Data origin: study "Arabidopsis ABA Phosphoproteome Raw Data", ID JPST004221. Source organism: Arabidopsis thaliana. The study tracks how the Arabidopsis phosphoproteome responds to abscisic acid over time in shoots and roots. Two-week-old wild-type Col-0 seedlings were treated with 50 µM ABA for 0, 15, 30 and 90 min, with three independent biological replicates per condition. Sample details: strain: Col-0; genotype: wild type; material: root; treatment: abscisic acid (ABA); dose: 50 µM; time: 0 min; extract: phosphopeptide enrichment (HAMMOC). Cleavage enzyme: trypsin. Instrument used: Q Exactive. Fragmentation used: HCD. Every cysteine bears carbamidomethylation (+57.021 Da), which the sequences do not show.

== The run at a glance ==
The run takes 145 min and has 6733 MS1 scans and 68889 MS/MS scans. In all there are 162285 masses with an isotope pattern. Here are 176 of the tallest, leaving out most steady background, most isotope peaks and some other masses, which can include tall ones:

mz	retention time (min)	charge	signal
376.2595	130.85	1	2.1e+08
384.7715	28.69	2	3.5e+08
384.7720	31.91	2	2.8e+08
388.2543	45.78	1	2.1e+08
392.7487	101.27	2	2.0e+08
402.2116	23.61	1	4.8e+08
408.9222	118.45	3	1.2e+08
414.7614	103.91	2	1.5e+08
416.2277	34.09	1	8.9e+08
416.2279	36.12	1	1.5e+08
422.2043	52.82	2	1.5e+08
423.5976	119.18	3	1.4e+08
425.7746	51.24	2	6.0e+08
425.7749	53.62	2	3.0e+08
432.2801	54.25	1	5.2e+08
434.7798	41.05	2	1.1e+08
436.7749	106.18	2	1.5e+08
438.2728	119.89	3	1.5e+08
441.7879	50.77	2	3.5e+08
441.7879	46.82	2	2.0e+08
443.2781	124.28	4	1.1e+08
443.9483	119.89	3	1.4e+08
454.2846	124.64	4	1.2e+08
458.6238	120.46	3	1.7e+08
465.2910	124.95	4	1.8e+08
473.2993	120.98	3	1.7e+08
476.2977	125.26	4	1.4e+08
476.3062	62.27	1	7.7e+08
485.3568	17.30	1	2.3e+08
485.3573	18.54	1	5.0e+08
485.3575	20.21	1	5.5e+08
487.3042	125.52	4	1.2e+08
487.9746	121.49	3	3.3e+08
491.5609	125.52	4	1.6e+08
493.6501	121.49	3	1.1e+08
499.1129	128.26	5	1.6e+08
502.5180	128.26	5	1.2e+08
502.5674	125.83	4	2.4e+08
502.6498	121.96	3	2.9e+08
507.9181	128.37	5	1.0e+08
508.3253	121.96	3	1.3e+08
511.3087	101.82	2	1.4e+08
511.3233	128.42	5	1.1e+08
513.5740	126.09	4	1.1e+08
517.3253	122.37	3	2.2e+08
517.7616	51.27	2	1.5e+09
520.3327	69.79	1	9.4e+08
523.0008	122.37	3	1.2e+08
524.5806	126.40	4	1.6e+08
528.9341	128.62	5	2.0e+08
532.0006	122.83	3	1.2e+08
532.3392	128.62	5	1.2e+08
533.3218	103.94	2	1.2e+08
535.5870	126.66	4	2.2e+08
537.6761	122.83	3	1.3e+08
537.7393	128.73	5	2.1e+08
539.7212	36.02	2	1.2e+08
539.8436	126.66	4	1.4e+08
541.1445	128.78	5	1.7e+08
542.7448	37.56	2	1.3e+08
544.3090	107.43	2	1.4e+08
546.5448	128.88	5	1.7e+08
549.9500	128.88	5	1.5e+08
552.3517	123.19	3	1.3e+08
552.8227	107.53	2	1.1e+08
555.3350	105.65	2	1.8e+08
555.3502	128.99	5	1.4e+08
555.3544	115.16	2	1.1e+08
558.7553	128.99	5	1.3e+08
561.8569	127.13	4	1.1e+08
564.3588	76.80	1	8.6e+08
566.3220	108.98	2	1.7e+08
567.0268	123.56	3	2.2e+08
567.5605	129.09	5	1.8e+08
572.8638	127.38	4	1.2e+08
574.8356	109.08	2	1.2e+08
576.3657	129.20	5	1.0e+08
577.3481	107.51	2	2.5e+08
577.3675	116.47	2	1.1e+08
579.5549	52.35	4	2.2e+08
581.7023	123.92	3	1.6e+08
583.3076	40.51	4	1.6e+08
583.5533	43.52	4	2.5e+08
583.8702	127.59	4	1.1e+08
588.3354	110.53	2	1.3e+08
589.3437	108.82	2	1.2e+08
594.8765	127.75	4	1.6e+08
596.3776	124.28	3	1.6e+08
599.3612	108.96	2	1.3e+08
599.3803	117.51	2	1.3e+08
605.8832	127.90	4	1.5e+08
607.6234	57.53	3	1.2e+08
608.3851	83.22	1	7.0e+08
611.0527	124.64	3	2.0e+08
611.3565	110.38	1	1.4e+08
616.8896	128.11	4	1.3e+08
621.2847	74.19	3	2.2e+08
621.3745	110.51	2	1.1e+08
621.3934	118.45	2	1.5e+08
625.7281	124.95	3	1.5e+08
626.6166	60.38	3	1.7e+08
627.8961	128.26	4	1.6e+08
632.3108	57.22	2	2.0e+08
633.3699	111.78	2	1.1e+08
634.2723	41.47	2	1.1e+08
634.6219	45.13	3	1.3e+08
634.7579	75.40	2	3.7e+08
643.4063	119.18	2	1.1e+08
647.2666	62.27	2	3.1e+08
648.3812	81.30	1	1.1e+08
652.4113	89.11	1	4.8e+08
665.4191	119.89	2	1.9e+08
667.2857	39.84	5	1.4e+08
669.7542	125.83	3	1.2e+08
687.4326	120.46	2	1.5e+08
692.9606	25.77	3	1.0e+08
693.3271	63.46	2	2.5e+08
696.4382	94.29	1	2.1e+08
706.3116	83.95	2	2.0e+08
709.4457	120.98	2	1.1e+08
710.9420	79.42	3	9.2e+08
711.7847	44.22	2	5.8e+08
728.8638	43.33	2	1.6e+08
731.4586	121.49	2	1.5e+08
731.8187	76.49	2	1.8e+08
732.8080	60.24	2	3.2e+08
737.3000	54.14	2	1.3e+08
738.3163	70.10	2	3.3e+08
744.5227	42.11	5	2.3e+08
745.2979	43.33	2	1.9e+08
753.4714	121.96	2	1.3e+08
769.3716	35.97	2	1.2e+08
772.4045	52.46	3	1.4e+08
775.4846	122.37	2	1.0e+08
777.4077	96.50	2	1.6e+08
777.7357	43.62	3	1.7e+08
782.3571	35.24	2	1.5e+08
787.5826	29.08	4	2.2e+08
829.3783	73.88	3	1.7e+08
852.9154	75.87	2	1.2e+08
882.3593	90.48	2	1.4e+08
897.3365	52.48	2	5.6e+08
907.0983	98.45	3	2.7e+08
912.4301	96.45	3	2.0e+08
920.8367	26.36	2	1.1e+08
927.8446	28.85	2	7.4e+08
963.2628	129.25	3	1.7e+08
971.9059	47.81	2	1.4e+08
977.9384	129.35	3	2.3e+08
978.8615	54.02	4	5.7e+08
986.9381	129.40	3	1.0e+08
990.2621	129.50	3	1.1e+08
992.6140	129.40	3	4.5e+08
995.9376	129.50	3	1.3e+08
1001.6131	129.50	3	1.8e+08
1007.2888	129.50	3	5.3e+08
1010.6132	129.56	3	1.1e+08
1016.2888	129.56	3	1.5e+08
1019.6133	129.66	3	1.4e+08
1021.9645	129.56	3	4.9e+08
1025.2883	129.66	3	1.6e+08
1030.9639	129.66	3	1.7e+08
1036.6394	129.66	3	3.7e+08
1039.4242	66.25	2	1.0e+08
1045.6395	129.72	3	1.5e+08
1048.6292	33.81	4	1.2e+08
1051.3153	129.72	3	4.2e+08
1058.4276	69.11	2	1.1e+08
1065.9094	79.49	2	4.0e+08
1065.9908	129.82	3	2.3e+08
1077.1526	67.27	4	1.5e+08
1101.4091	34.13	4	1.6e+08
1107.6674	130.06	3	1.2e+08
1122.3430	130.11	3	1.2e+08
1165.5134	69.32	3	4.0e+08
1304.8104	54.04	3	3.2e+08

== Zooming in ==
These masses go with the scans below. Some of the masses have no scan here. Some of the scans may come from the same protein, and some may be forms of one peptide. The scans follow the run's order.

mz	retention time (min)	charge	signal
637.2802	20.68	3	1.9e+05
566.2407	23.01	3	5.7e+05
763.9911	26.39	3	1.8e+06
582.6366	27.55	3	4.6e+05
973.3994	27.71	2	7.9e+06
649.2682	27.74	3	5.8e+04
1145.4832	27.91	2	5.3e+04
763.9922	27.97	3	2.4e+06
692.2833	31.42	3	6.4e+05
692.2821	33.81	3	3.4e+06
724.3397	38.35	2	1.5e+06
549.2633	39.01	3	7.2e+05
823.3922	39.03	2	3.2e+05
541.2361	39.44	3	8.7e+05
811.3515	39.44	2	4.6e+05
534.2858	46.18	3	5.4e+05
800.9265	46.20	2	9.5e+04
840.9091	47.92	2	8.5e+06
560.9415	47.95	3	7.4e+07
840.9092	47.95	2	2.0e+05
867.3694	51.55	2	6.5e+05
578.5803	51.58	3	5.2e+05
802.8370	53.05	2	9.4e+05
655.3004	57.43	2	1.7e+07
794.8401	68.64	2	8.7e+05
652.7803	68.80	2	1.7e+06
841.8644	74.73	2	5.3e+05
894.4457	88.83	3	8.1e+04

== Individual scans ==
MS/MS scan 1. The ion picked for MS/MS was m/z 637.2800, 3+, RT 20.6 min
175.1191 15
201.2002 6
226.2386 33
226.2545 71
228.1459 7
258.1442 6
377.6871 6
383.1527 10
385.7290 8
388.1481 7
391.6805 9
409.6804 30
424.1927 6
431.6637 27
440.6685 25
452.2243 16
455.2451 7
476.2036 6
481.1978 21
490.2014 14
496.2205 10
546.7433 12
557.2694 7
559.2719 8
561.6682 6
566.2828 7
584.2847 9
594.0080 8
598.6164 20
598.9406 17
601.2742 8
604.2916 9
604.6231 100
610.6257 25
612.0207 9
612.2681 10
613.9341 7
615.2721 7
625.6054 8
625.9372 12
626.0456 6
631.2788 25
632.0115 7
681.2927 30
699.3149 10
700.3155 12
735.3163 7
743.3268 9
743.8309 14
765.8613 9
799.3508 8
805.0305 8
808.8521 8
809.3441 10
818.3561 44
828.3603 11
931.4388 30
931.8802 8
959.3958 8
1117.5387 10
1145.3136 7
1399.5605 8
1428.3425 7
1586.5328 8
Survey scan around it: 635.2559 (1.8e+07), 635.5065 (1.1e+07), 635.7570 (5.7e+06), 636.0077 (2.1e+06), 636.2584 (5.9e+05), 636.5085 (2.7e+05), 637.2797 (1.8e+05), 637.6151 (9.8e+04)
Best match: GRSSTS(+79.97)HSVIHNDNYR (30%); GRS(+79.97)STSHSVIHNDNYR (20%); GRSS(+79.97)TSHSVIHNDNYR (20%); GRSST(+79.97)SHSVIHNDNYR (15%)
The doubt is over which residue is modified.
Assignments, taking the likeliest candidate: 175.12: y1; 452.22: y3; 681.29: y5; 818.36: y6; 409.68: y6++; 931.44: y7; 1117.54: y9; 559.27: y9++; 440.67: b8++; 490.20: b9++; 546.74: b10++; 615.27: b11++; 388.15: b7-H2O++; 391.68: b8-H3PO4++; 431.66: b8-H2O++; 481.20: b9-H2O++; 566.28: b11-H3PO4++; 604.62: precursor-H3PO4+++; 631.28: precursor-H2O+++

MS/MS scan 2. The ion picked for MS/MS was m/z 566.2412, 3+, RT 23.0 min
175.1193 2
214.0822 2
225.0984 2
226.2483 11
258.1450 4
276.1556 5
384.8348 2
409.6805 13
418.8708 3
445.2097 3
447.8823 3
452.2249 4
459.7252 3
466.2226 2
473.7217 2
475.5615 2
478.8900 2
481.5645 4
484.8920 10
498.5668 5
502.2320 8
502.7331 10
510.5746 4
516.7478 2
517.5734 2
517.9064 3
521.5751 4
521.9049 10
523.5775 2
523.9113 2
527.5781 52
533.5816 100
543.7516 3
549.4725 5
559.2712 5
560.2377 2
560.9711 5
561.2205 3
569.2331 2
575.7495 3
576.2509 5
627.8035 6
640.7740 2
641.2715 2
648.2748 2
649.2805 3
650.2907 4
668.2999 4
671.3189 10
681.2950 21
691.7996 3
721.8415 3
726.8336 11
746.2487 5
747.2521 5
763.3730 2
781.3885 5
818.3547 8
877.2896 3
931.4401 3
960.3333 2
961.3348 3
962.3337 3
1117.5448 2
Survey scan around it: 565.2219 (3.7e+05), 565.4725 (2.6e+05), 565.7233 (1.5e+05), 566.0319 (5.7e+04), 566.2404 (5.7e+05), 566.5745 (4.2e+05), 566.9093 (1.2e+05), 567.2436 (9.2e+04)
Best match: S(+79.97)STSHSVIHNDNYR (65%); SS(+79.97)TSHSVIHNDNYR (30%)
The doubt is over which residue is modified.
Assignments, taking the likeliest candidate: 175.12: y1; 452.22: y3; 681.30: y5; 818.35: y6; 409.68: y6++; 931.44: y7; 466.22: y7++; 1117.54: y9; 559.27: y9++; 627.80: y10++; 671.32: y11++; 447.88: y11+++; 721.84: y12++; 481.56: y12+++; 510.57: y13+++; 569.23: b6-H3PO4; 668.30: b7-H3PO4; 781.39: b8-H3PO4; 459.73: b9-H3PO4++; 516.75: b10-H3PO4++; 533.58: precursor-H3PO4+++; 560.24: precursor-H2O+++; 225.10: int(SH)

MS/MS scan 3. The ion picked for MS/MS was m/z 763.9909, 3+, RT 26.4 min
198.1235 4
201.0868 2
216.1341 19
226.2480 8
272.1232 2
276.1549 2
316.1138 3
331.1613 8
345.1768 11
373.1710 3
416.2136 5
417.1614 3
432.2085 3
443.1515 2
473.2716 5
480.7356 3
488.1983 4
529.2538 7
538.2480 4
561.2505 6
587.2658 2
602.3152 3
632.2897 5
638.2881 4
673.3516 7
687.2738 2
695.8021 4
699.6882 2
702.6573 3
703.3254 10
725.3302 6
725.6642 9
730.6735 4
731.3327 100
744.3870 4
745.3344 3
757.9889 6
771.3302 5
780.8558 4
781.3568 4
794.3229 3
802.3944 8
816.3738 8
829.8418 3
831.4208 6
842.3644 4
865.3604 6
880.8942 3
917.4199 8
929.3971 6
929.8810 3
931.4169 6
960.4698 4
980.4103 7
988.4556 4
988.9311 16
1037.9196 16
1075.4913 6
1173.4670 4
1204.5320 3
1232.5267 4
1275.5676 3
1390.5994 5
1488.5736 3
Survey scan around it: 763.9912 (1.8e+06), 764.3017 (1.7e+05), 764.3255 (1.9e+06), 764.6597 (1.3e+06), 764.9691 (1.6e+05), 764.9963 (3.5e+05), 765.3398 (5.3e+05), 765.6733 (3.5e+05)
Best match: SKDTEAAVDAEDESAAEKS(+79.97)EK (99%)
Assignments: 276.15: y2; 443.15: y3; 771.33: y6; 842.36: y7; 929.40: y8; 1173.47: y10; 687.27: y12++; 1488.57: y13; 794.32: y14++; 829.84: y15++; 865.36: y16++; 929.88: y17++; 980.41: y18++; 1037.92: y19++; 216.13: b2; 331.16: b3; 432.21: b4; 561.25: b5; 632.29: b6; 703.33: b7; 802.39: b8; 917.42: b9; 988.46: b10; 1232.53: b12; 345.18: y3-H3PO4; 473.27: y4-H3PO4; 602.32: y5-H3PO4; 673.35: y6-H3PO4; 744.39: y7-H3PO4; 831.42: y8-H3PO4; 416.21: y8-H3PO4++; 960.47: y9-H3PO4; 480.74: y9-H3PO4++; 1075.49: y10-H3PO4; 538.25: y10-H3PO4++; 1204.53: y11-H3PO4; 1275.57: y12-H3PO4; 638.29: y12-H3PO4++; 1390.60: y13-H3PO4; 695.80: y13-H3PO4++; 745.33: y14-H3PO4++; 780.86: y15-H3PO4++; 816.37: y16-H3PO4++; 880.89: y17-H3PO4++; 931.42: y18-H3PO4++; 988.93: y19-H3PO4++; 198.12: b2-H2O; 272.12: b5-H2O++; 731.33: precursor-H3PO4+++; 757.99: precursor-H2O+++; 201.09: int(EA); 316.11: int(DAE); 373.17: int(TEAA); 417.16: int(DTEA); 781.36: y15-H3PO4++ M+1

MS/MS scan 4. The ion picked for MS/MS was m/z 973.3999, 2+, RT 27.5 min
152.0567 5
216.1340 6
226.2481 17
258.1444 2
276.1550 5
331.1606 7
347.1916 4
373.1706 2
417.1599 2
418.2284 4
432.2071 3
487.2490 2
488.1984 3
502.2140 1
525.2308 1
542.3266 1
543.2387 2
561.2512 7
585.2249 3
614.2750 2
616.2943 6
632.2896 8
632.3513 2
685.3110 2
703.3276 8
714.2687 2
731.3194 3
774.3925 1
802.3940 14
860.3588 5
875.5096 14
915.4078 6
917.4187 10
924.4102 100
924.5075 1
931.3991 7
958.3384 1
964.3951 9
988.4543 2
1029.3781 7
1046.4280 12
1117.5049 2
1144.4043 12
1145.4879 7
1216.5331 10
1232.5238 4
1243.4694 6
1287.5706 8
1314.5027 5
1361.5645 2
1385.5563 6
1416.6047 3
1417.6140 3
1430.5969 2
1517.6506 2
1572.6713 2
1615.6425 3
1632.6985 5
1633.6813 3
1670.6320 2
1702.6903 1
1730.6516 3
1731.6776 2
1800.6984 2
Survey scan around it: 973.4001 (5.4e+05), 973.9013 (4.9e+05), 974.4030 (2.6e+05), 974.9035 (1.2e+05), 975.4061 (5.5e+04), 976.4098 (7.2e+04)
Compared with scan 3, the neutral mass is about 344.17 Da lighter. The peaks in common include that scan's b5, b6, b7, b8, b9, b10, b12 and y2. Moved by the same mass: scan 3's y8 to 585.22 (y5 here), y13 to 1144.40 (y10 here).
Best match: SKDTEAAVDAEDES(+79.97)AAEK (99%)
Assignments: 276.16: y2; 347.19: y3; 418.23: y4; 585.22: y5; 714.27: y6; 958.34: y8; 1029.38: y9; 1144.40: y10; 1243.47: y11; 1314.50: y12; 1385.56: y13; 1615.64: y15; 1730.65: y16; 216.13: b2; 331.16: b3; 432.21: b4; 561.25: b5; 632.29: b6; 703.33: b7; 802.39: b8; 917.42: b9; 988.45: b10; 1117.50: b11; 1232.52: b12; 1361.56: b13; 1670.63: b16; 258.14: y2-H2O; 487.25: y5-H3PO4; 616.29: y6-H3PO4; 731.32: y7-H3PO4; 860.36: y8-H3PO4; 931.40: y9-H3PO4; 1046.43: y10-H3PO4; 1145.49: y11-H3PO4; 1216.53: y12-H3PO4; 1287.57: y13-H3PO4; 1416.60: y14-H3PO4; 1517.65: y15-H3PO4; 1632.70: y16-H3PO4; 543.24: b5-H2O; 614.28: b6-H2O; 685.31: b7-H2O; 1430.60: b14-H3PO4; 1572.67: b16-H3PO4; 774.39: a8; 924.41: precursor-H3PO4++; 964.40: precursor-H2O++; 373.17: int(TEAA); 417.16: int(DTEA); 1417.61: y14-H3PO4 M+1

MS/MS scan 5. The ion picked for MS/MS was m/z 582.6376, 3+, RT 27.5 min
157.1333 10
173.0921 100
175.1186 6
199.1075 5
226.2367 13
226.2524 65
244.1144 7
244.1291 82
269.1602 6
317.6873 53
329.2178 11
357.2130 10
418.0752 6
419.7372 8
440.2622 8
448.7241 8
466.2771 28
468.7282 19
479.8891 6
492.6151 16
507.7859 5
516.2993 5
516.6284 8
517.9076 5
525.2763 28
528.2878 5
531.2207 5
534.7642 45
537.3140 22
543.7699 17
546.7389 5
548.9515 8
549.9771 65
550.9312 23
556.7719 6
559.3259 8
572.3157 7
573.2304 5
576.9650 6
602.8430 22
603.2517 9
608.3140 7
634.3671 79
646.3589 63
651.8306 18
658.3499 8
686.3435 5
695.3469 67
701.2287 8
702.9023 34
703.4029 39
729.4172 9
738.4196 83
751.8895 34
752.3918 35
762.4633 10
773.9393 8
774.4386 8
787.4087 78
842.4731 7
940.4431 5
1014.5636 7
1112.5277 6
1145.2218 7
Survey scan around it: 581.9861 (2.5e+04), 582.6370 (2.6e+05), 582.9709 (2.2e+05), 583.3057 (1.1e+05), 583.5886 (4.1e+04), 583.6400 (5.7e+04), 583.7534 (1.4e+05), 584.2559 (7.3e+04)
Best match: TAALSSS(+79.97)ASKKPPPAPR (55%); TAALSSSAS(+79.97)KKPPPAPR (45%)
The doubt is over which residue is modified.
Assignments, taking the likeliest candidate: 175.12: y1; 440.26: y4; 537.31: y5; 269.16: y5++; 634.37: y6; 317.69: y6++; 762.46: y7; 608.31: y11++; 651.83: y12++; 695.35: y13++; 751.89: y14++; 787.41: y15++; 525.28: y15+++; 548.95: y16+++; 173.09: b2; 244.13: b3; 357.21: b4; 1112.53: b11; 556.77: b11++; 516.30: y10-NH3++; 559.33: y11-H3PO4++; 602.84: y12-H3PO4++; 646.36: y13-H3PO4++; 686.34: y13-H2O++; 702.90: y14-H3PO4++; 738.42: y15-H3PO4++; 773.94: y16-H3PO4++; 1014.56: b11-H3PO4; 507.79: b11-H3PO4++; 329.22: a4; 549.98: precursor-H3PO4+++; 576.97: precursor-NH3+++; 703.40: y14-H3PO4++ M+1; 752.39: y14++ M+1; 774.44: y16-H3PO4++ M+1

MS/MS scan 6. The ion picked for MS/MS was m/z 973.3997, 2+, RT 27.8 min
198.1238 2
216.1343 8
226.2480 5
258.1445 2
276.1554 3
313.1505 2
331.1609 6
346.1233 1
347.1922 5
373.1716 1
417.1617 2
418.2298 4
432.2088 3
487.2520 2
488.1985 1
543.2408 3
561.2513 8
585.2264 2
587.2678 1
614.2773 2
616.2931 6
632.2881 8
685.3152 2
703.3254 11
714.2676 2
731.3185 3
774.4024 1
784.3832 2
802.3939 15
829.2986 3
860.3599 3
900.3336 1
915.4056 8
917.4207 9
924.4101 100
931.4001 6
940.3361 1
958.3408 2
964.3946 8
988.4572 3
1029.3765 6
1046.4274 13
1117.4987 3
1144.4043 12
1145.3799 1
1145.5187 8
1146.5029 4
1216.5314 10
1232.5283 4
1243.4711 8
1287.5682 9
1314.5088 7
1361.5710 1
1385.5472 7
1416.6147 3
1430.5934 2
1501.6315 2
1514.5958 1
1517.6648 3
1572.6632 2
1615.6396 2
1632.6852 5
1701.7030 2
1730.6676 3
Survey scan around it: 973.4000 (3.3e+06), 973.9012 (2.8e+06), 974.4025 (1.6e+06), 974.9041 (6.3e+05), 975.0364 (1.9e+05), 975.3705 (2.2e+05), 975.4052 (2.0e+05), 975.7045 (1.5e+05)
The same precursor as scan 4 and at about the same time. Recurring here: scan 4's y8, y9, y10, y11, y12, y13, y15 and y16.
Best match: SKDTEAAVDAEDES(+79.97)AAEK (99%)
Assignments: 276.16: y2; 347.19: y3; 418.23: y4; 585.23: y5; 714.27: y6; 829.30: y7; 958.34: y8; 1029.38: y9; 1144.40: y10; 1243.47: y11; 1314.51: y12; 1385.55: y13; 1514.60: y14; 1615.64: y15; 1730.67: y16; 216.13: b2; 331.16: b3; 432.21: b4; 561.25: b5; 632.29: b6; 703.33: b7; 802.39: b8; 917.42: b9; 988.46: b10; 1117.50: b11; 1232.53: b12; 1361.57: b13; 258.14: y2-H2O; 487.25: y5-H3PO4; 616.29: y6-H3PO4; 731.32: y7-H3PO4; 860.36: y8-H3PO4; 940.34: y8-H2O; 931.40: y9-H3PO4; 1046.43: y10-H3PO4; 1216.53: y12-H3PO4; 1287.57: y13-H3PO4; 1416.61: y14-H3PO4; 1517.66: y15-H3PO4; 1632.69: y16-H3PO4; 198.12: b2-H2O; 313.15: b3-H2O; 543.24: b5-H2O; 614.28: b6-H2O; 685.32: b7-H2O; 784.38: b8-H2O; 1430.59: b14-H3PO4; 1501.63: b15-H3PO4; 1572.66: b16-H3PO4; 1701.70: b17-H3PO4; 774.40: a8; 924.41: precursor-H3PO4++; 964.39: precursor-H2O++; 346.12: int(DTE); 373.17: int(TEAA); 417.16: int(DTEA)

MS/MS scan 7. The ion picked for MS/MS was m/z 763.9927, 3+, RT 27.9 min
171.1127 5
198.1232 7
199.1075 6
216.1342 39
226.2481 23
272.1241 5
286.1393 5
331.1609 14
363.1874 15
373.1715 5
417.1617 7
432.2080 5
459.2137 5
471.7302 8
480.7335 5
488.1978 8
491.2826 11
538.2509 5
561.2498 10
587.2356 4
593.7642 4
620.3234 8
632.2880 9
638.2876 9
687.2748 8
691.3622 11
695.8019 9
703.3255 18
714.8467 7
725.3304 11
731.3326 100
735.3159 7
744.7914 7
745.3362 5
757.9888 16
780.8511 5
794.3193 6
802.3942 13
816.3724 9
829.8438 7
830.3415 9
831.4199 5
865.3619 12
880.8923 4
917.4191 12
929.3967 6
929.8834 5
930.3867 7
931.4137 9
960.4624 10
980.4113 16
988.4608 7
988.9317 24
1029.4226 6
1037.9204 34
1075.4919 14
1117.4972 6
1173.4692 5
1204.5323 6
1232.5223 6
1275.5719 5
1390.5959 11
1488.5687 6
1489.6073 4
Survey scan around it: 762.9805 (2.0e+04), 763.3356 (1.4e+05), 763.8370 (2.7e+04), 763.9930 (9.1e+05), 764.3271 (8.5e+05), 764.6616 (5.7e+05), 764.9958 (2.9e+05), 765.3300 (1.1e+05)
Same precursor as scan 3. A modification may sit on another residue here, which would move the fragments between the two sites. Recurring here: scan 3's y12++, y13, y14++, y15++, y16++, y17++, y18++ and y19++.
Best match: SKDTEAAVDAEDES(+79.97)AAEKSEK (99%)
Assignments: 363.19: y3; 491.28: y4; 620.32: y5; 691.36: y6; 929.40: y8; 1173.47: y10; 587.24: y10++; 687.27: y12++; 1488.57: y13; 744.79: y13++; 794.32: y14++; 829.84: y15++; 865.36: y16++; 929.88: y17++; 980.41: y18++; 1037.92: y19++; 216.13: b2; 331.16: b3; 432.21: b4; 561.25: b5; 632.29: b6; 703.33: b7; 802.39: b8; 917.42: b9; 459.21: b9++; 988.46: b10; 1117.50: b11; 1232.52: b12; 831.42: y8-H3PO4; 960.46: y9-H3PO4; 480.73: y9-H3PO4++; 1075.49: y10-H3PO4; 538.25: y10-H3PO4++; 1204.53: y11-H3PO4; 1275.57: y12-H3PO4; 638.29: y12-H3PO4++; 1390.60: y13-H3PO4; 695.80: y13-H3PO4++; 745.34: y14-H3PO4++; 780.85: y15-H3PO4++; 816.37: y16-H3PO4++; 880.89: y17-H3PO4++; 931.41: y18-H3PO4++; 988.93: y19-H3PO4++; 198.12: b2-H2O; 199.11: b2-NH3; 272.12: b5-H2O++; 731.33: precursor-H3PO4+++; 757.99: precursor-H2O+++; 171.11: int(AV); 286.14: int(AVD); 373.17: int(TEAA); 417.16: int(DTEA); 830.34: y15++ M+1; 930.39: y17++ M+1

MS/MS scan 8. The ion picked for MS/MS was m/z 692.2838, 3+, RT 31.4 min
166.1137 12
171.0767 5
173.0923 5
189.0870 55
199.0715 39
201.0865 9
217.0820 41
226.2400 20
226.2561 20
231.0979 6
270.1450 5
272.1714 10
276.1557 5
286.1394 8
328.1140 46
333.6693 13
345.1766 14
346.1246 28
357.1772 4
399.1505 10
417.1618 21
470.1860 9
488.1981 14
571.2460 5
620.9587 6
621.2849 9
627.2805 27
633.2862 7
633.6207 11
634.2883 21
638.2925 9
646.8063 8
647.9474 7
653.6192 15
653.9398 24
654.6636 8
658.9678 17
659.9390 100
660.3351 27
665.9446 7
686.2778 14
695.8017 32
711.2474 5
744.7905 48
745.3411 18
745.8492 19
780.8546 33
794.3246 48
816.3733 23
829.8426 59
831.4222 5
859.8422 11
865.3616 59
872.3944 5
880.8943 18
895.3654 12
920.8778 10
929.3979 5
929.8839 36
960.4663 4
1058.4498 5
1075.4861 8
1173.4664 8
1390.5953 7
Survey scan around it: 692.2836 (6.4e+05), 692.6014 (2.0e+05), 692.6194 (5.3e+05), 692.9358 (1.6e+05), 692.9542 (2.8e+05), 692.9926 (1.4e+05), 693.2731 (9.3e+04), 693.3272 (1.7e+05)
Against scan 3, this peptide measures about 215.12 Da lighter. The peaks in common include scan 3's y2, y8, y10, y14++, y15++, y16++ and y17++. Moved by the same mass: that scan's b4 to 217.08 (b2 here), b5 to 346.12 (b3 here), b6 to 417.16 (b4 here), b7 to 488.20 (b5 here).
Best match: DTEAAVDAEDESAAEKS(+79.97)EK (99%)
Assignments: 276.16: y2; 571.25: y4; 929.40: y8; 1058.45: y9; 1173.47: y10; 744.79: y13++; 794.32: y14++; 829.84: y15++; 865.36: y16++; 929.88: y17++; 653.94: y18+++; 217.08: b2; 346.12: b3; 417.16: b4; 488.20: b5; 345.18: y3-H3PO4; 173.09: y3-H3PO4++; 831.42: y8-H3PO4; 960.47: y9-H3PO4; 1075.49: y10-H3PO4; 638.29: y12-H3PO4++; 1390.60: y13-H3PO4; 695.80: y13-H3PO4++; 745.34: y14-H3PO4++; 780.85: y15-H3PO4++; 816.37: y16-H3PO4++; 880.89: y17-H3PO4++; 920.88: y17-H2O++; 199.07: b2-H2O; 328.11: b3-H2O; 399.15: b4-H2O; 470.19: b5-H2O; 189.09: a2; 686.28: precursor-H2O+++; 201.09: int(EA); 231.10: int(TE); 286.14: int(AVD); 357.18: int(AAVD); 745.85: y14-H3PO4++ M+1

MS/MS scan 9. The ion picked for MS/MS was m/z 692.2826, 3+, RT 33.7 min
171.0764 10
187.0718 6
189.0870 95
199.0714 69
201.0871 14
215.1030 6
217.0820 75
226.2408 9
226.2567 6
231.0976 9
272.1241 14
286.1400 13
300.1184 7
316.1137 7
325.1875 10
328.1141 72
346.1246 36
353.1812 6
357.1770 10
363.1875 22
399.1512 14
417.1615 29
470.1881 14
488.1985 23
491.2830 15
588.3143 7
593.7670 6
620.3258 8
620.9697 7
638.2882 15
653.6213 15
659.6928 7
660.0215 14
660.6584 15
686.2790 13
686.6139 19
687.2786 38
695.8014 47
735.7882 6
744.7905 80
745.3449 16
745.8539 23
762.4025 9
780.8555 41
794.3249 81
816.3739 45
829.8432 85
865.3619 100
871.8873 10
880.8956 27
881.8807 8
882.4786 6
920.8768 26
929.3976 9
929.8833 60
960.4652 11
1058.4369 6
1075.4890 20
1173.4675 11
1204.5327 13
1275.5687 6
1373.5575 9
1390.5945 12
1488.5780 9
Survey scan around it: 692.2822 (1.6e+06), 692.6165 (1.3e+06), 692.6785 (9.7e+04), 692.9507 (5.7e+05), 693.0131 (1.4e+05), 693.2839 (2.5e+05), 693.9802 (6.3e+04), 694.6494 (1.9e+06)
The same precursor as scan 8, but 2 min later. A modification may sit on another residue here, which would move the fragments between the two sites. Shared peaks include that scan's y8, y9, y10, y13++, y14++, y15++, y16++ and y17++.
Best match: DTEAAVDAEDES(+79.97)AAEKSEK (99%)
Assignments: 363.19: y3; 491.28: y4; 620.33: y5; 762.40: y7; 929.40: y8; 1058.44: y9; 1173.47: y10; 1373.56: y12; 687.28: y12++; 1488.58: y13; 744.79: y13++; 794.32: y14++; 829.84: y15++; 865.36: y16++; 929.88: y17++; 217.08: b2; 346.12: b3; 417.16: b4; 488.20: b5; 960.47: y9-H3PO4; 1075.49: y10-H3PO4; 1204.53: y11-H3PO4; 1275.57: y12-H3PO4; 638.29: y12-H3PO4++; 1390.59: y13-H3PO4; 695.80: y13-H3PO4++; 735.79: y13-H2O++; 780.86: y15-H3PO4++; 816.37: y16-H3PO4++; 880.90: y17-H3PO4++; 920.88: y17-H2O++; 199.07: b2-H2O; 328.11: b3-H2O; 399.15: b4-H2O; 470.19: b5-H2O; 189.09: a2; 686.28: precursor-H2O+++; 686.61: precursor-NH3+++; 187.07: int(DA); 201.09: int(EA); 215.10: int(VD); 231.10: int(TE); 272.12: int(EAA); 286.14: int(AVD); 316.11: int(DAE); 357.18: int(AAVD)

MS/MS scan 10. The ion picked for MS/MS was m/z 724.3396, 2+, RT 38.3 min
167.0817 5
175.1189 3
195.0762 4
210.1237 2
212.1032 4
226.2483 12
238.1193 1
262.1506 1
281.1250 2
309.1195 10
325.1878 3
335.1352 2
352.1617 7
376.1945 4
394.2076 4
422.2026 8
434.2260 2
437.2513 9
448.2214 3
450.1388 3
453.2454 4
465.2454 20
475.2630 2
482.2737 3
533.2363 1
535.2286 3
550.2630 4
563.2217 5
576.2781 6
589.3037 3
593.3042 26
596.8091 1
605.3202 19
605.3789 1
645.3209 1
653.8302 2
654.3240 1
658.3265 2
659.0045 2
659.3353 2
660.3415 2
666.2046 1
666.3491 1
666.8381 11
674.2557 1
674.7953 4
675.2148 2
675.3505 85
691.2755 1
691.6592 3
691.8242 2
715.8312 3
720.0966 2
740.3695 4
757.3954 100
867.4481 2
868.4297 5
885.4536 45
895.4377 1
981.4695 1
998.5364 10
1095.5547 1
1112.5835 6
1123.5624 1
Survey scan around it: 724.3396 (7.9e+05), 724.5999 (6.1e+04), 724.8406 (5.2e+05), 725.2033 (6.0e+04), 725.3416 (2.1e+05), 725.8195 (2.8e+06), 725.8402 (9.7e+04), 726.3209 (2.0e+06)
Best match: AS(+79.97)PNIQPANVNSR (99%)
Assignments: 175.12: y1; 262.15: y2; 376.19: y3; 475.26: y4; 589.30: y5; 660.34: y6; 757.40: y7; 885.45: y8; 998.54: y9; 1112.58: y10; 605.32: y11++; 450.14: b4; 563.22: b5; 691.28: b6; 740.37: y7-NH3; 867.45: y8-H2O; 868.43: y8-NH3; 434.23: y8-H2O++; 1095.55: y10-NH3; 596.81: y11-NH3++; 238.12: b3-H3PO4; 352.16: b4-H3PO4; 465.25: b5-H3PO4; 593.30: b6-H3PO4; 674.26: b6-NH3; 535.23: a5; 675.35: precursor-H3PO4++; 715.83: precursor-NH3++; 212.10: int(PN); 325.19: int(PNI); 453.25: int(PNIQ)

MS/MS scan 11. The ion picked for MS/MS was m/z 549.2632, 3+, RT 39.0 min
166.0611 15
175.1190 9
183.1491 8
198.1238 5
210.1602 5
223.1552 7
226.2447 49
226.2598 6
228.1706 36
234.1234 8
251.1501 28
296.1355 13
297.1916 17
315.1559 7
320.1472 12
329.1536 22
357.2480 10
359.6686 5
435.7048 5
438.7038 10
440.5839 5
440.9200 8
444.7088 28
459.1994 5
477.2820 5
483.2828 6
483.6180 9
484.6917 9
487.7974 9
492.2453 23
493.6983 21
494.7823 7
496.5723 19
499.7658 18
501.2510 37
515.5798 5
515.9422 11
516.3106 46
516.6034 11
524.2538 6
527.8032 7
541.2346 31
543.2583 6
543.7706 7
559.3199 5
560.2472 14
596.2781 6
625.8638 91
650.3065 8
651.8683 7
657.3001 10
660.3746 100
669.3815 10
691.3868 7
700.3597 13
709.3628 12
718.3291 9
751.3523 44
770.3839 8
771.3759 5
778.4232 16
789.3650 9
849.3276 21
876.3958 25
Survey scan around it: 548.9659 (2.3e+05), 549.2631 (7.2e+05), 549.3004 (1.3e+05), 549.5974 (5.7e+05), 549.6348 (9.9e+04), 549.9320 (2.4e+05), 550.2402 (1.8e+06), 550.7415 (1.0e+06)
Best match: TGHYTPISAGHS(+79.97)PLK (99%)
Assignments: 357.25: y3; 524.25: y4; 718.33: y6; 359.67: y6++; 789.37: y7; 876.40: y8; 438.70: y8++; 543.77: y10++; 496.57: y13+++; 515.58: y14+++; 296.14: b3; 459.20: b4; 560.25: b5; 657.30: b6; 329.15: b6++; 770.38: b7; 691.39: y7-H3PO4; 778.42: y8-H3PO4; 494.78: y10-H3PO4++; 320.15: b6-H2O++; 596.28: b12-H3PO4++; 516.60: precursor-H3PO4+++; 543.26: precursor-H2O+++

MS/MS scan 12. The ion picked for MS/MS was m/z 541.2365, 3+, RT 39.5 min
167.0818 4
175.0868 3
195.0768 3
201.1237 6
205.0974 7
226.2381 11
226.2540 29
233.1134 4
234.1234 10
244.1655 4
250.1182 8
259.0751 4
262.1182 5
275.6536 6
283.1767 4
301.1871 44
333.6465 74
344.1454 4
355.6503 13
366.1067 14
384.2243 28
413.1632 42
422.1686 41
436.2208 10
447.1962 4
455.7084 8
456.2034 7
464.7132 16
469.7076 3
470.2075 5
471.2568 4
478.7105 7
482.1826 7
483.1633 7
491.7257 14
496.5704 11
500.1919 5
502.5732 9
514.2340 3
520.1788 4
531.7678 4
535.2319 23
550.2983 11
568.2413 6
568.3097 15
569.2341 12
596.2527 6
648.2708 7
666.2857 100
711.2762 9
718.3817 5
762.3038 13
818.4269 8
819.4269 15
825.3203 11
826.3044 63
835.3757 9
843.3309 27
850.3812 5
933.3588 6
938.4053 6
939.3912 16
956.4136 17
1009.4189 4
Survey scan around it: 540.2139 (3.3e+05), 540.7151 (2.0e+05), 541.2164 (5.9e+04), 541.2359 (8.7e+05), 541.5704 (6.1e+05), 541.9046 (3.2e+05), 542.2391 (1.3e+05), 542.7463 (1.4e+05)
Best match: QM(+15.99)SHLDDIPST(+79.97)PGK (95%)
Assignments: 301.19: y3; 569.23: y5; 666.29: y6; 333.65: y6++; 1009.42: y9; 500.19: b4; 843.33: b7; 422.17: b7++; 956.41: b8; 478.71: b8++; 283.18: y3-H2O; 384.22: y4-H3PO4; 471.26: y5-H3PO4; 568.31: y6-H3PO4; 648.27: y6-H2O; 259.08: b2-NH3; 482.18: b4-H2O; 483.16: b4-NH3; 596.25: b5-NH3; 711.28: b6-NH3; 355.65: b6-H2O++; 825.32: b7-H2O; 826.30: b7-NH3; 413.16: b7-H2O++; 938.41: b8-H2O; 939.39: b8-NH3; 469.71: b8-H2O++; 535.23: precursor-H2O+++; 344.15: int(LDD); 366.11: int(PST(+79.97)); 520.18: int(PST(+79.97)PG)

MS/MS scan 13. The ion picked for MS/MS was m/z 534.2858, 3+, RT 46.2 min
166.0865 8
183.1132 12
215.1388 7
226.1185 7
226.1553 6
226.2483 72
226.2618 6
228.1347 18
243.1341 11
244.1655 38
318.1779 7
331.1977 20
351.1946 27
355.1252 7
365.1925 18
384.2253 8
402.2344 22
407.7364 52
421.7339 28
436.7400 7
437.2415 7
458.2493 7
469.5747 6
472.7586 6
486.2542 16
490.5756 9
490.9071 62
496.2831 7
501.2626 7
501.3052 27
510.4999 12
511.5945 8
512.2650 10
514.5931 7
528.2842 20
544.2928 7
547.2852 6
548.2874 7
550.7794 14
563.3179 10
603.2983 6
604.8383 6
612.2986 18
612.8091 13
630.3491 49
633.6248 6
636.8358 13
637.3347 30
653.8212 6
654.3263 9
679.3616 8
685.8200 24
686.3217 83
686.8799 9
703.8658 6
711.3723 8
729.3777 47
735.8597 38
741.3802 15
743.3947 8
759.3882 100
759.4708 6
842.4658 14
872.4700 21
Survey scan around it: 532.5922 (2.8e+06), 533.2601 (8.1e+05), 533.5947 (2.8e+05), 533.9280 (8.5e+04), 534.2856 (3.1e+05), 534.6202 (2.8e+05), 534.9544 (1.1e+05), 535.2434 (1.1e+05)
Best match: DKKEEVIEEVASPK (99%)
Assignments: 244.17: y2; 331.20: y3; 402.23: y4; 501.31: y5; 630.35: y6; 759.39: y7; 872.47: y8; 436.74: y8++; 679.36: y12++; 501.26: b4; 729.38: b6; 365.19: b6++; 842.47: b7; 421.73: b7++; 486.25: b8++; 550.78: b9++; 226.16: y2-H2O; 384.23: y4-H2O; 741.38: y7-H2O; 226.12: b2-H2O; 612.30: b5-H2O; 711.37: b6-H2O; 528.28: precursor-H2O+++; 215.14: int(IE-CO); 243.13: int(IE); 437.24: y8++ M+1

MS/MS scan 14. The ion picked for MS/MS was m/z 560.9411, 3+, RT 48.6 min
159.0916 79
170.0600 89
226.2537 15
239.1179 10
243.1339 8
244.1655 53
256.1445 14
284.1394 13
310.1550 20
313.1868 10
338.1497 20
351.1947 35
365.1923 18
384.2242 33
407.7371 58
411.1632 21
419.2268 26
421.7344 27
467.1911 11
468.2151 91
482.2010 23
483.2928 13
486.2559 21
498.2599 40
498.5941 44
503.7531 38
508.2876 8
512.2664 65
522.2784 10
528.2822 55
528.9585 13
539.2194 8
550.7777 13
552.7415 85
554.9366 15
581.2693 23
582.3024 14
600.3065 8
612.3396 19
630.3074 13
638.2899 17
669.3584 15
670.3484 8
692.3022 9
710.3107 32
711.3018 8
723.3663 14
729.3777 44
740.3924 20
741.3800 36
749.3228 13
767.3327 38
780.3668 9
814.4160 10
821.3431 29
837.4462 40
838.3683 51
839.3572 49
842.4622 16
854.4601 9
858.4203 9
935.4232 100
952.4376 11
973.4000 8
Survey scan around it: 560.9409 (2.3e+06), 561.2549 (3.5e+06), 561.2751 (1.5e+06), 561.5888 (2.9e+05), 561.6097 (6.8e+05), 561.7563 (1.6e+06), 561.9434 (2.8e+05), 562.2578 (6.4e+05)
Relative to scan 13, the neutral mass is about 79.97 Da heavier. Recurring here: that scan's b6, b6++, b7, b7++, b8++, b9++ and y2. Moved by the same mass: that scan's y3 to 411.16, y4 to 482.20, y5 to 581.27, y6 to 710.31, y7 to 839.36.
Best match: DKKEEVIEEVAS(+79.97)PK (99%)
Assignments: 244.17: y2; 411.16: y3; 482.20: y4; 581.27: y5; 710.31: y6; 839.36: y7; 952.44: y8; 630.31: b5; 729.38: b6; 365.19: b6++; 842.46: b7; 421.73: b7++; 486.26: b8++; 550.78: b9++; 600.31: b10++; 313.19: y3-H3PO4; 384.22: y4-H3PO4; 483.29: y5-H3PO4; 612.34: y6-H3PO4; 692.30: y6-H2O; 741.38: y7-H3PO4; 821.34: y7-H2O; 854.46: y8-H3PO4; 528.28: precursor-H3PO4+++; 554.94: precursor-H2O+++; 243.13: int(IE)

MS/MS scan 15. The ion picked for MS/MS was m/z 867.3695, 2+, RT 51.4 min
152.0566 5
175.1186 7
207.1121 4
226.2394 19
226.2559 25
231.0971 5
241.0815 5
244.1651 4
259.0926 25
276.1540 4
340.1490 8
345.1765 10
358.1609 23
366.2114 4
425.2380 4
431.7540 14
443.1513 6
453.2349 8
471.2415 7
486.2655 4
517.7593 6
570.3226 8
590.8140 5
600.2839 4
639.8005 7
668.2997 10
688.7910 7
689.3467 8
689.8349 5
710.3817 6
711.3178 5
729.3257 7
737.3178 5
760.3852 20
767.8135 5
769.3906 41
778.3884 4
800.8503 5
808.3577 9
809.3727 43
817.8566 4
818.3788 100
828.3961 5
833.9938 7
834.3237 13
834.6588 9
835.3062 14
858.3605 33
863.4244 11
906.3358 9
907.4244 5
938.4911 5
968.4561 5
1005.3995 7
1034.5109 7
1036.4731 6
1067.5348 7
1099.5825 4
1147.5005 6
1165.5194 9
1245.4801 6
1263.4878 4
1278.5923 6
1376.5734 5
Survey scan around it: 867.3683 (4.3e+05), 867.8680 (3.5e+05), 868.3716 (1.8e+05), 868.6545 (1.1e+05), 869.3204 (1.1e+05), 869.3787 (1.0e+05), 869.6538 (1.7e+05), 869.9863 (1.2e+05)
Best match: EEVIEEVAS(+79.97)PKS(+79.97)EK (99%)
Assignments: 276.15: y2; 443.15: y3; 668.30: y5; 835.31: y6; 906.34: y7; 1005.40: y8; 1263.49: y10; 1376.57: y11; 688.79: y11++; 259.09: b2; 358.16: b3; 471.24: b4; 600.28: b5; 729.33: b6; 828.40: b7; 345.18: y3-H3PO4; 570.32: y5-H3PO4; 737.32: y6-H3PO4; 808.36: y7-H3PO4; 907.42: y8-H3PO4; 1036.47: y9-H3PO4; 1165.52: y10-H3PO4; 1245.48: y10-H2O; 1278.59: y11-H3PO4; 639.80: y11-H3PO4++; 689.35: y12-H3PO4++; 241.08: b2-H2O; 340.15: b3-H2O; 453.23: b4-H2O; 711.32: b6-H2O; 968.46: b9-H3PO4; 231.10: a2; 818.38: precursor-H3PO4++; 858.36: precursor-H2O++

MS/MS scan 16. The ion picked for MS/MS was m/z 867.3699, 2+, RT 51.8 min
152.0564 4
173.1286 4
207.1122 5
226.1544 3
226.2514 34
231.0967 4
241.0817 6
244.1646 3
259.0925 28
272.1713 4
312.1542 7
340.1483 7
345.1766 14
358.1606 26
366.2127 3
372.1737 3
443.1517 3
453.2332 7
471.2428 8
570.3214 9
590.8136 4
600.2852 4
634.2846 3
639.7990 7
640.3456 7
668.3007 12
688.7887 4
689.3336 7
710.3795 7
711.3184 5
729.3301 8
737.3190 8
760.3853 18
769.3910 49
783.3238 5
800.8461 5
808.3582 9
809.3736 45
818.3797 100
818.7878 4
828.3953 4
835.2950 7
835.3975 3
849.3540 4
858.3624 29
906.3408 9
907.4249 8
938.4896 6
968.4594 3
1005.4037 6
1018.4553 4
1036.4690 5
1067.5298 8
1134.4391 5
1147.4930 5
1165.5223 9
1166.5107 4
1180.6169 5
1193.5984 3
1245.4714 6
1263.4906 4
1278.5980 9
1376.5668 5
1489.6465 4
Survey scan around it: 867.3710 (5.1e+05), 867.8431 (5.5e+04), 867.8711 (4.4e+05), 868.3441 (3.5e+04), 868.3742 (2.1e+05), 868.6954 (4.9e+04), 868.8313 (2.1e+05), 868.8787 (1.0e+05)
Same precursor as scan 15 and at about the same time. Recurring here: scan 15's y3, y5, y6, y7, y8, y10, y11 and y11++.
Best match: EEVIEEVAS(+79.97)PKS(+79.97)EK (99%)
Assignments: 443.15: y3; 668.30: y5; 835.30: y6; 906.34: y7; 1005.40: y8; 1134.44: y9; 1263.49: y10; 1376.57: y11; 688.79: y11++; 259.09: b2; 358.16: b3; 471.24: b4; 600.29: b5; 729.33: b6; 828.40: b7; 345.18: y3-H3PO4; 570.32: y5-H3PO4; 737.32: y6-H3PO4; 808.36: y7-H3PO4; 907.42: y8-H3PO4; 1036.47: y9-H3PO4; 1165.52: y10-H3PO4; 1245.47: y10-H2O; 1278.60: y11-H3PO4; 639.80: y11-H3PO4++; 689.33: y12-H3PO4++; 241.08: b2-H2O; 340.15: b3-H2O; 453.23: b4-H2O; 711.32: b6-H2O; 968.46: b9-H3PO4; 1193.60: b11-H3PO4; 1489.65: b13-H3PO4; 231.10: a2; 818.38: precursor-H3PO4++; 858.36: precursor-H2O++; 226.15: int(PK); 372.17: int(IEE)

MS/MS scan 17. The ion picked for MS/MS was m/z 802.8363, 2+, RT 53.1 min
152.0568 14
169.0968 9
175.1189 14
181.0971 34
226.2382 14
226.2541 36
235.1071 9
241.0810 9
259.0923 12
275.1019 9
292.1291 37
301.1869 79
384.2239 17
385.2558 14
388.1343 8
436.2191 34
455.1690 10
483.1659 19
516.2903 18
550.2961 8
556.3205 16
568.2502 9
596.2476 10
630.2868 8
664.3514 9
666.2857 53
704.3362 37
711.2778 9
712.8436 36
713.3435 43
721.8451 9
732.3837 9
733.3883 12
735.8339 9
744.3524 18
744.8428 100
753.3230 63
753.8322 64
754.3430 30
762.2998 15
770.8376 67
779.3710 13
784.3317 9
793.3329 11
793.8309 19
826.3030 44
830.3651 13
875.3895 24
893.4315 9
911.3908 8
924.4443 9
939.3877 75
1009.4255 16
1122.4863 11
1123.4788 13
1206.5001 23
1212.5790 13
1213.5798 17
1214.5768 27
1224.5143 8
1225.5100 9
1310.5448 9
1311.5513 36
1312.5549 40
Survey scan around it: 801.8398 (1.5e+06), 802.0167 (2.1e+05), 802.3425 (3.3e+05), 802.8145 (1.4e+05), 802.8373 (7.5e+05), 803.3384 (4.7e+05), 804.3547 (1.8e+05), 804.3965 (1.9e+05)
Relative to scan 12, the neutral mass is about 17.03 Da lighter. Shared peaks include that scan's y3, y6 and y9. Moved by the same mass: scan 12's b4 to 483.17, b7 to 826.30, b8 to 939.39.
Best match: (-17.03)-QM(+15.99)SHLDDIPST(+79.97)PGK (95%)
Assignments: 301.19: y3; 666.29: y6; 779.37: y7; 1009.43: y9; 630.29: y11++; 483.17: b4; 596.25: b5; 711.28: b6; 826.30: b7; 939.39: b8; 1123.48: b10; 384.22: y4-H3PO4; 762.30: b7-CH4SO; 875.39: b8-CH4SO; 1206.50: b11-H3PO4; 455.17: a4; 911.39: a8; 770.84: precursor-CH4SO++; 793.83: precursor-H2O++

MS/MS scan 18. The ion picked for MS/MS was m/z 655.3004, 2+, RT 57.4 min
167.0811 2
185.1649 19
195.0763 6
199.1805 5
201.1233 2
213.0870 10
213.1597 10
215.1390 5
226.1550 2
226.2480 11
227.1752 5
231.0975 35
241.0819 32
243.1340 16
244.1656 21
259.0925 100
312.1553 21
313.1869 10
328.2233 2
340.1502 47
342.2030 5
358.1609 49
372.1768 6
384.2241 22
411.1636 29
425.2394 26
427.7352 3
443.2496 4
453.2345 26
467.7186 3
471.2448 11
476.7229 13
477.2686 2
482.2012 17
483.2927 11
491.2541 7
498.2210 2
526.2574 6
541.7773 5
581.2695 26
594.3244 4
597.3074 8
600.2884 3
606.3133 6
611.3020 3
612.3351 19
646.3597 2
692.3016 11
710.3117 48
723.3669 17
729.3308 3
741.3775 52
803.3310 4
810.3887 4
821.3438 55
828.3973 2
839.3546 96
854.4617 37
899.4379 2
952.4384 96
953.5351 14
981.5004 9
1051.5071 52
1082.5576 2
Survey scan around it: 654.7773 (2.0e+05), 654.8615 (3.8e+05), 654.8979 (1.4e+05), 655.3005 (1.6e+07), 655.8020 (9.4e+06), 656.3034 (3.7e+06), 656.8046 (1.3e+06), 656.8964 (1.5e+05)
Relative to scan 14, the neutral mass is about 371.22 Da lighter. Recurring here: scan 14's y2, y3, y4, y5, y6, y7 and y8. Moved by the same mass: that scan's b5 to 259.09 (b2 here), b6 to 358.16 (b3 here), b7 to 471.24 (b4 here).
Best match: EEVIEEVAS(+79.97)PK (99%)
Assignments: 244.17: y2; 411.16: y3; 482.20: y4; 581.27: y5; 710.31: y6; 839.35: y7; 952.44: y8; 476.72: y8++; 1051.51: y9; 526.26: y9++; 259.09: b2; 358.16: b3; 471.24: b4; 600.29: b5; 729.33: b6; 828.40: b7; 899.44: b8; 226.16: y2-H2O; 313.19: y3-H3PO4; 384.22: y4-H3PO4; 483.29: y5-H3PO4; 612.34: y6-H3PO4; 692.30: y6-H2O; 741.38: y7-H3PO4; 821.34: y7-H2O; 854.46: y8-H3PO4; 427.74: y8-H3PO4++; 467.72: y8-H2O++; 953.54: y9-H3PO4; 477.27: y9-H3PO4++; 241.08: b2-H2O; 340.15: b3-H2O; 453.23: b4-H2O; 810.39: b7-H2O; 231.10: a2; 443.25: a4; 606.31: precursor-H3PO4++; 185.16: int(VI-CO); 213.16: int(VI); 215.14: int(IE-CO); 243.13: int(IE); 342.20: int(EVI); 372.18: int(IEE)

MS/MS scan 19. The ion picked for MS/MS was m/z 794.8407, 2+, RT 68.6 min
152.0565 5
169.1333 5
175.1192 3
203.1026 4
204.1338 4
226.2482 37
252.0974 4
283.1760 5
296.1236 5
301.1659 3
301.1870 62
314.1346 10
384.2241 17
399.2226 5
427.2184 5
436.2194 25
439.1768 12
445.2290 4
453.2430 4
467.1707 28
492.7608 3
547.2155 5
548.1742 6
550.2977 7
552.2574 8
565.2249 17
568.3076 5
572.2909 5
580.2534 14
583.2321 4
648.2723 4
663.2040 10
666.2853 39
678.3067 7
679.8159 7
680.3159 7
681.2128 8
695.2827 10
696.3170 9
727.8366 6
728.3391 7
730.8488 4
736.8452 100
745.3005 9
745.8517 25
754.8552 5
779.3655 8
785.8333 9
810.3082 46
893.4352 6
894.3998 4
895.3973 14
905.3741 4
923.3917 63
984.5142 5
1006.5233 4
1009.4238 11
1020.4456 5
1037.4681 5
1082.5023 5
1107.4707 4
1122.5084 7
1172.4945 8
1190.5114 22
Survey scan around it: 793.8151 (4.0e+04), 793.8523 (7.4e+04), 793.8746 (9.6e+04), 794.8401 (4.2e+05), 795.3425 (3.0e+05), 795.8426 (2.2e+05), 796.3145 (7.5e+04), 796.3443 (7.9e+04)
Against scan 17, this peptide measures about 15.99 Da lighter. Recurring here: scan 17's y3, y6, y7 and y9. Moved by the same mass: that scan's b4 to 467.17, b5 to 580.25, b6 to 695.28, b7 to 810.31, b8 to 923.39.
Best match: (-17.03)-QMSHLDDIPST(+79.97)PGK (98%)
Assignments: 204.13: y2; 301.19: y3; 666.29: y6; 779.37: y7; 894.40: y8; 1009.42: y9; 1122.51: y10; 467.17: b4; 580.25: b5; 695.28: b6; 810.31: b7; 923.39: b8; 1020.45: b9; 1107.47: b10; 283.18: y3-H2O; 384.22: y4-H3PO4; 568.31: y6-H3PO4; 648.27: y6-H2O; 905.37: b8-H2O; 1190.51: b11-H3PO4; 439.18: a4; 552.26: a5; 895.40: a8; 745.85: precursor-H3PO4++; 785.83: precursor-H2O++

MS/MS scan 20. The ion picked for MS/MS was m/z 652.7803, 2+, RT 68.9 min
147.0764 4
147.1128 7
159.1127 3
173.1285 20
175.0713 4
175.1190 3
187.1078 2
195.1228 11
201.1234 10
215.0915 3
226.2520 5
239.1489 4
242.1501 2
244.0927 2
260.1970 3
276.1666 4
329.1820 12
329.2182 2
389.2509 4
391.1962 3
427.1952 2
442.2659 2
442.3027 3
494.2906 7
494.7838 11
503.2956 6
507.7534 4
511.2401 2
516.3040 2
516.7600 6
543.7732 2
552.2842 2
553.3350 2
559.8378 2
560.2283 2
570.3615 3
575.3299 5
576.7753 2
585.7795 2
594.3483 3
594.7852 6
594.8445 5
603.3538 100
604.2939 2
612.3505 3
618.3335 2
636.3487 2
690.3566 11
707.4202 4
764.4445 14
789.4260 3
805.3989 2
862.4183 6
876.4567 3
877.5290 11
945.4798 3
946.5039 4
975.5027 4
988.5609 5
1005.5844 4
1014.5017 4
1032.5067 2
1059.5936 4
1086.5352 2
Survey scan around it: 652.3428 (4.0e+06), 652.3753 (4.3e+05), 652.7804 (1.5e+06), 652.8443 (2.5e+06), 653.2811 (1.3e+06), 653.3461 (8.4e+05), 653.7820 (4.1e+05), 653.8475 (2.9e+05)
Best match: SSSS(+79.97)SVDWLTR (50%); SSS(+79.97)SSVDWLTR (35%)
The doubt is over which residue is modified.
Assignments, taking the likeliest candidate: 175.12: y1; 276.17: y2; 389.25: y3; 575.33: y4; 690.36: y5; 789.43: y6; 876.46: y7; 175.07: b2; 945.48: y8-H3PO4; 1032.51: y9-H3PO4; 516.76: y9-H3PO4++; 244.09: b3-H2O; 147.08: a2

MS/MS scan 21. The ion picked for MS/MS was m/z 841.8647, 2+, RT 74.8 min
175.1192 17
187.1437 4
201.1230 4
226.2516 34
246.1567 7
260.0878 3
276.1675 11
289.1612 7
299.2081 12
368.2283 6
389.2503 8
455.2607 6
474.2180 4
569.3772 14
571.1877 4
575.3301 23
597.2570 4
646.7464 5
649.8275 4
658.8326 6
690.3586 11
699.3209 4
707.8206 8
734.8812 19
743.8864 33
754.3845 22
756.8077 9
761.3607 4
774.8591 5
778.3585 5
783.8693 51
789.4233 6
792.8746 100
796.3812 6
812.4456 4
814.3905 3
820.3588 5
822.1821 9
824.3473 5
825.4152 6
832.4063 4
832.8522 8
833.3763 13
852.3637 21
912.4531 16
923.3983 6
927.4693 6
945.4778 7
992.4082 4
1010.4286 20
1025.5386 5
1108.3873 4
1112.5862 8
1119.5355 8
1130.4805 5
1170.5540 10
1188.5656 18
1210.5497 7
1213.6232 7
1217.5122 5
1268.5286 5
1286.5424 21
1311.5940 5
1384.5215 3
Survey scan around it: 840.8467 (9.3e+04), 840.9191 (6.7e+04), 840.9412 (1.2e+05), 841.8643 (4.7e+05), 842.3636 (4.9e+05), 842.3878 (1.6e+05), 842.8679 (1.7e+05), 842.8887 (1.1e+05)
Best match: GLKS(+79.97)SSSS(+79.97)VDWLTR (50%); GLKS(+79.97)SSS(+79.97)SVDWLTR (40%); GLKS(+79.97)SS(+79.97)SSVDWLTR (5%)
The doubt is over which residue is modified.
Assignments, taking the likeliest candidate: 175.12: y1; 276.17: y2; 389.25: y3; 575.33: y4; 690.36: y5; 789.42: y6; 1130.48: y9; 1217.51: y10; 1384.52: y11; 756.81: y12++; 299.21: b3; 1108.39: b10; 945.48: y8-H3PO4; 1119.54: y10-H3PO4; 1286.54: y11-H3PO4; 707.82: y12-H3PO4++; 368.23: b4-H3PO4; 455.26: b5-H3PO4; 1010.43: b10-H3PO4; 792.87: precursor-H3PO4++; 832.85: precursor-H2O++

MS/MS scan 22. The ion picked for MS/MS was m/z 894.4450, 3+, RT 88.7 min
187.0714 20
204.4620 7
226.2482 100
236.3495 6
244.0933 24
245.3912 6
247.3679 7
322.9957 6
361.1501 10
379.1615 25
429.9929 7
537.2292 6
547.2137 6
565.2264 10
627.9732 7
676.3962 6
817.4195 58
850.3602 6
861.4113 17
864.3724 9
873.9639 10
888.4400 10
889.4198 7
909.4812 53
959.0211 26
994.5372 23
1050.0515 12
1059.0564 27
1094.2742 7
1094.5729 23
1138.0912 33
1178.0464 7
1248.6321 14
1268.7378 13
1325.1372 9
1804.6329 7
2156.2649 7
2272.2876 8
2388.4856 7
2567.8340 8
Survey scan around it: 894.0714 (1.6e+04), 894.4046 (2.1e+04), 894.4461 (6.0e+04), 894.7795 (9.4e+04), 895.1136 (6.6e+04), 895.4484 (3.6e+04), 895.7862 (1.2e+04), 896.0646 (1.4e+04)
Best match: GEGYSAEAVALPST(+79.97)PNKNNGAITLVK (75%); GEGYSAEAVALPS(+79.97)TPNKNNGAITLVK (10%)
The doubt is over which residue is modified.
Assignments, taking the likeliest candidate: 1268.74: y12; 817.42: y15++; 873.96: y16++; 909.48: y17++; 959.02: y18++; 994.54: y19++; 1059.06: y20++; 1094.57: y21++; 1138.09: y22++; 187.07: b2; 244.09: b3; 565.23: b6; 864.37: b9; 676.40: y13-H3PO4++; 1050.05: y20-H2O++; 547.21: b6-H2O; 537.23: a6; 888.44: precursor-H2O+++; 379.16: int(GYSA)

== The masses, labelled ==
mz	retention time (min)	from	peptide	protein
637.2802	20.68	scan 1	GRSSTS(+79.97)HSVIHNDNYR (site uncertain)	FH4
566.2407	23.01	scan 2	S(+79.97)STSHSVIHNDNYR (site uncertain)	FH4
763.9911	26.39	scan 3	SKDTEAAVDAEDESAAEKS(+79.97)EK	CBF5
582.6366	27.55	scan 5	TAALSSS(+79.97)ASKKPPPAPR (site uncertain)	FH4
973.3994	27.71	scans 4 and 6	SKDTEAAVDAEDES(+79.97)AAEK	CBF5
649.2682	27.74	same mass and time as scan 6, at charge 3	SKDTEAAVDAEDES(+79.97)AAEK	CBF5
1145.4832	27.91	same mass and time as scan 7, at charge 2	SKDTEAAVDAEDES(+79.97)AAEKSEK	CBF5
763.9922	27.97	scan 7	SKDTEAAVDAEDES(+79.97)AAEKSEK	CBF5
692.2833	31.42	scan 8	DTEAAVDAEDESAAEKS(+79.97)EK	CBF5
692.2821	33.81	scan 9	DTEAAVDAEDES(+79.97)AAEKSEK	CBF5
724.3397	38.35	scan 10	AS(+79.97)PNIQPANVNSR	a variant or close relative of KIN14A
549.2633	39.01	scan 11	TGHYTPISAGHS(+79.97)PLK	CBF5
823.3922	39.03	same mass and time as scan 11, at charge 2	TGHYTPISAGHS(+79.97)PLK	CBF5
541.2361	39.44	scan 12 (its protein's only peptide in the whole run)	QM(+15.99)SHLDDIPST(+79.97)PGK	GAE3 (rests on one peptide)
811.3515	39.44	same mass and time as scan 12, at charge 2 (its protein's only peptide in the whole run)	QM(+15.99)SHLDDIPST(+79.97)PGK	GAE3 (rests on one peptide)
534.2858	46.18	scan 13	DKKEEVIEEVASPK	CBF5
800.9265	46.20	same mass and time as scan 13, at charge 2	DKKEEVIEEVASPK	CBF5
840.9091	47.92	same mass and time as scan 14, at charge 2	DKKEEVIEEVAS(+79.97)PK	CBF5
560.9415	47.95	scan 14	DKKEEVIEEVAS(+79.97)PK	CBF5
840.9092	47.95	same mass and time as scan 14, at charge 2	DKKEEVIEEVAS(+79.97)PK	CBF5
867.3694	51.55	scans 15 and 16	EEVIEEVAS(+79.97)PKS(+79.97)EK	CBF5
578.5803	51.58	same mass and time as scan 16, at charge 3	EEVIEEVAS(+79.97)PKS(+79.97)EK	CBF5
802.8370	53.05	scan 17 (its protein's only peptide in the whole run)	(-17.03)-QM(+15.99)SHLDDIPST(+79.97)PGK	GAE3 (rests on one peptide)
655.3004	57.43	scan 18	EEVIEEVAS(+79.97)PK	CBF5
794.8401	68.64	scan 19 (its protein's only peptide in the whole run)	(-17.03)-QMSHLDDIPST(+79.97)PGK	GAE3 (rests on one peptide)
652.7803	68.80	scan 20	SSSS(+79.97)SVDWLTR (site uncertain)	ASK10
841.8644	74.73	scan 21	GLKS(+79.97)SSSS(+79.97)VDWLTR (site uncertain)	ASK10
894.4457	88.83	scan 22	GEGYSAEAVALPST(+79.97)PNKNNGAITLVK (site uncertain)	KIN14A

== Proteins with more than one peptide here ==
- Scans 1, 2 and 5: 3 peptides of Formin-like protein 4 (FH4, O48682). These scans cover residues 204-219 and 283-299 of its 763 residues.
- Scans 3, 4, 6, 7, 8, 9, 11, 13, 14, 15, 16 and 18: 7 peptides of H/ACA ribonucleoprotein complex subunit 4 (CBF5, Q9LD90). These scans cover residues 57-71, 504-520 and 526-546 of its 565 residues.
- Scans 10 and 22: 2 peptides of Kinesin-like protein KIN-14A (KIN14A, Q9LX99) or of its close relatives.
- Scans 20 and 21: 2 peptides of Shaggy-related protein kinase kappa (ASK10, Q39019). These scans cover residues 18-31 of its 421 residues.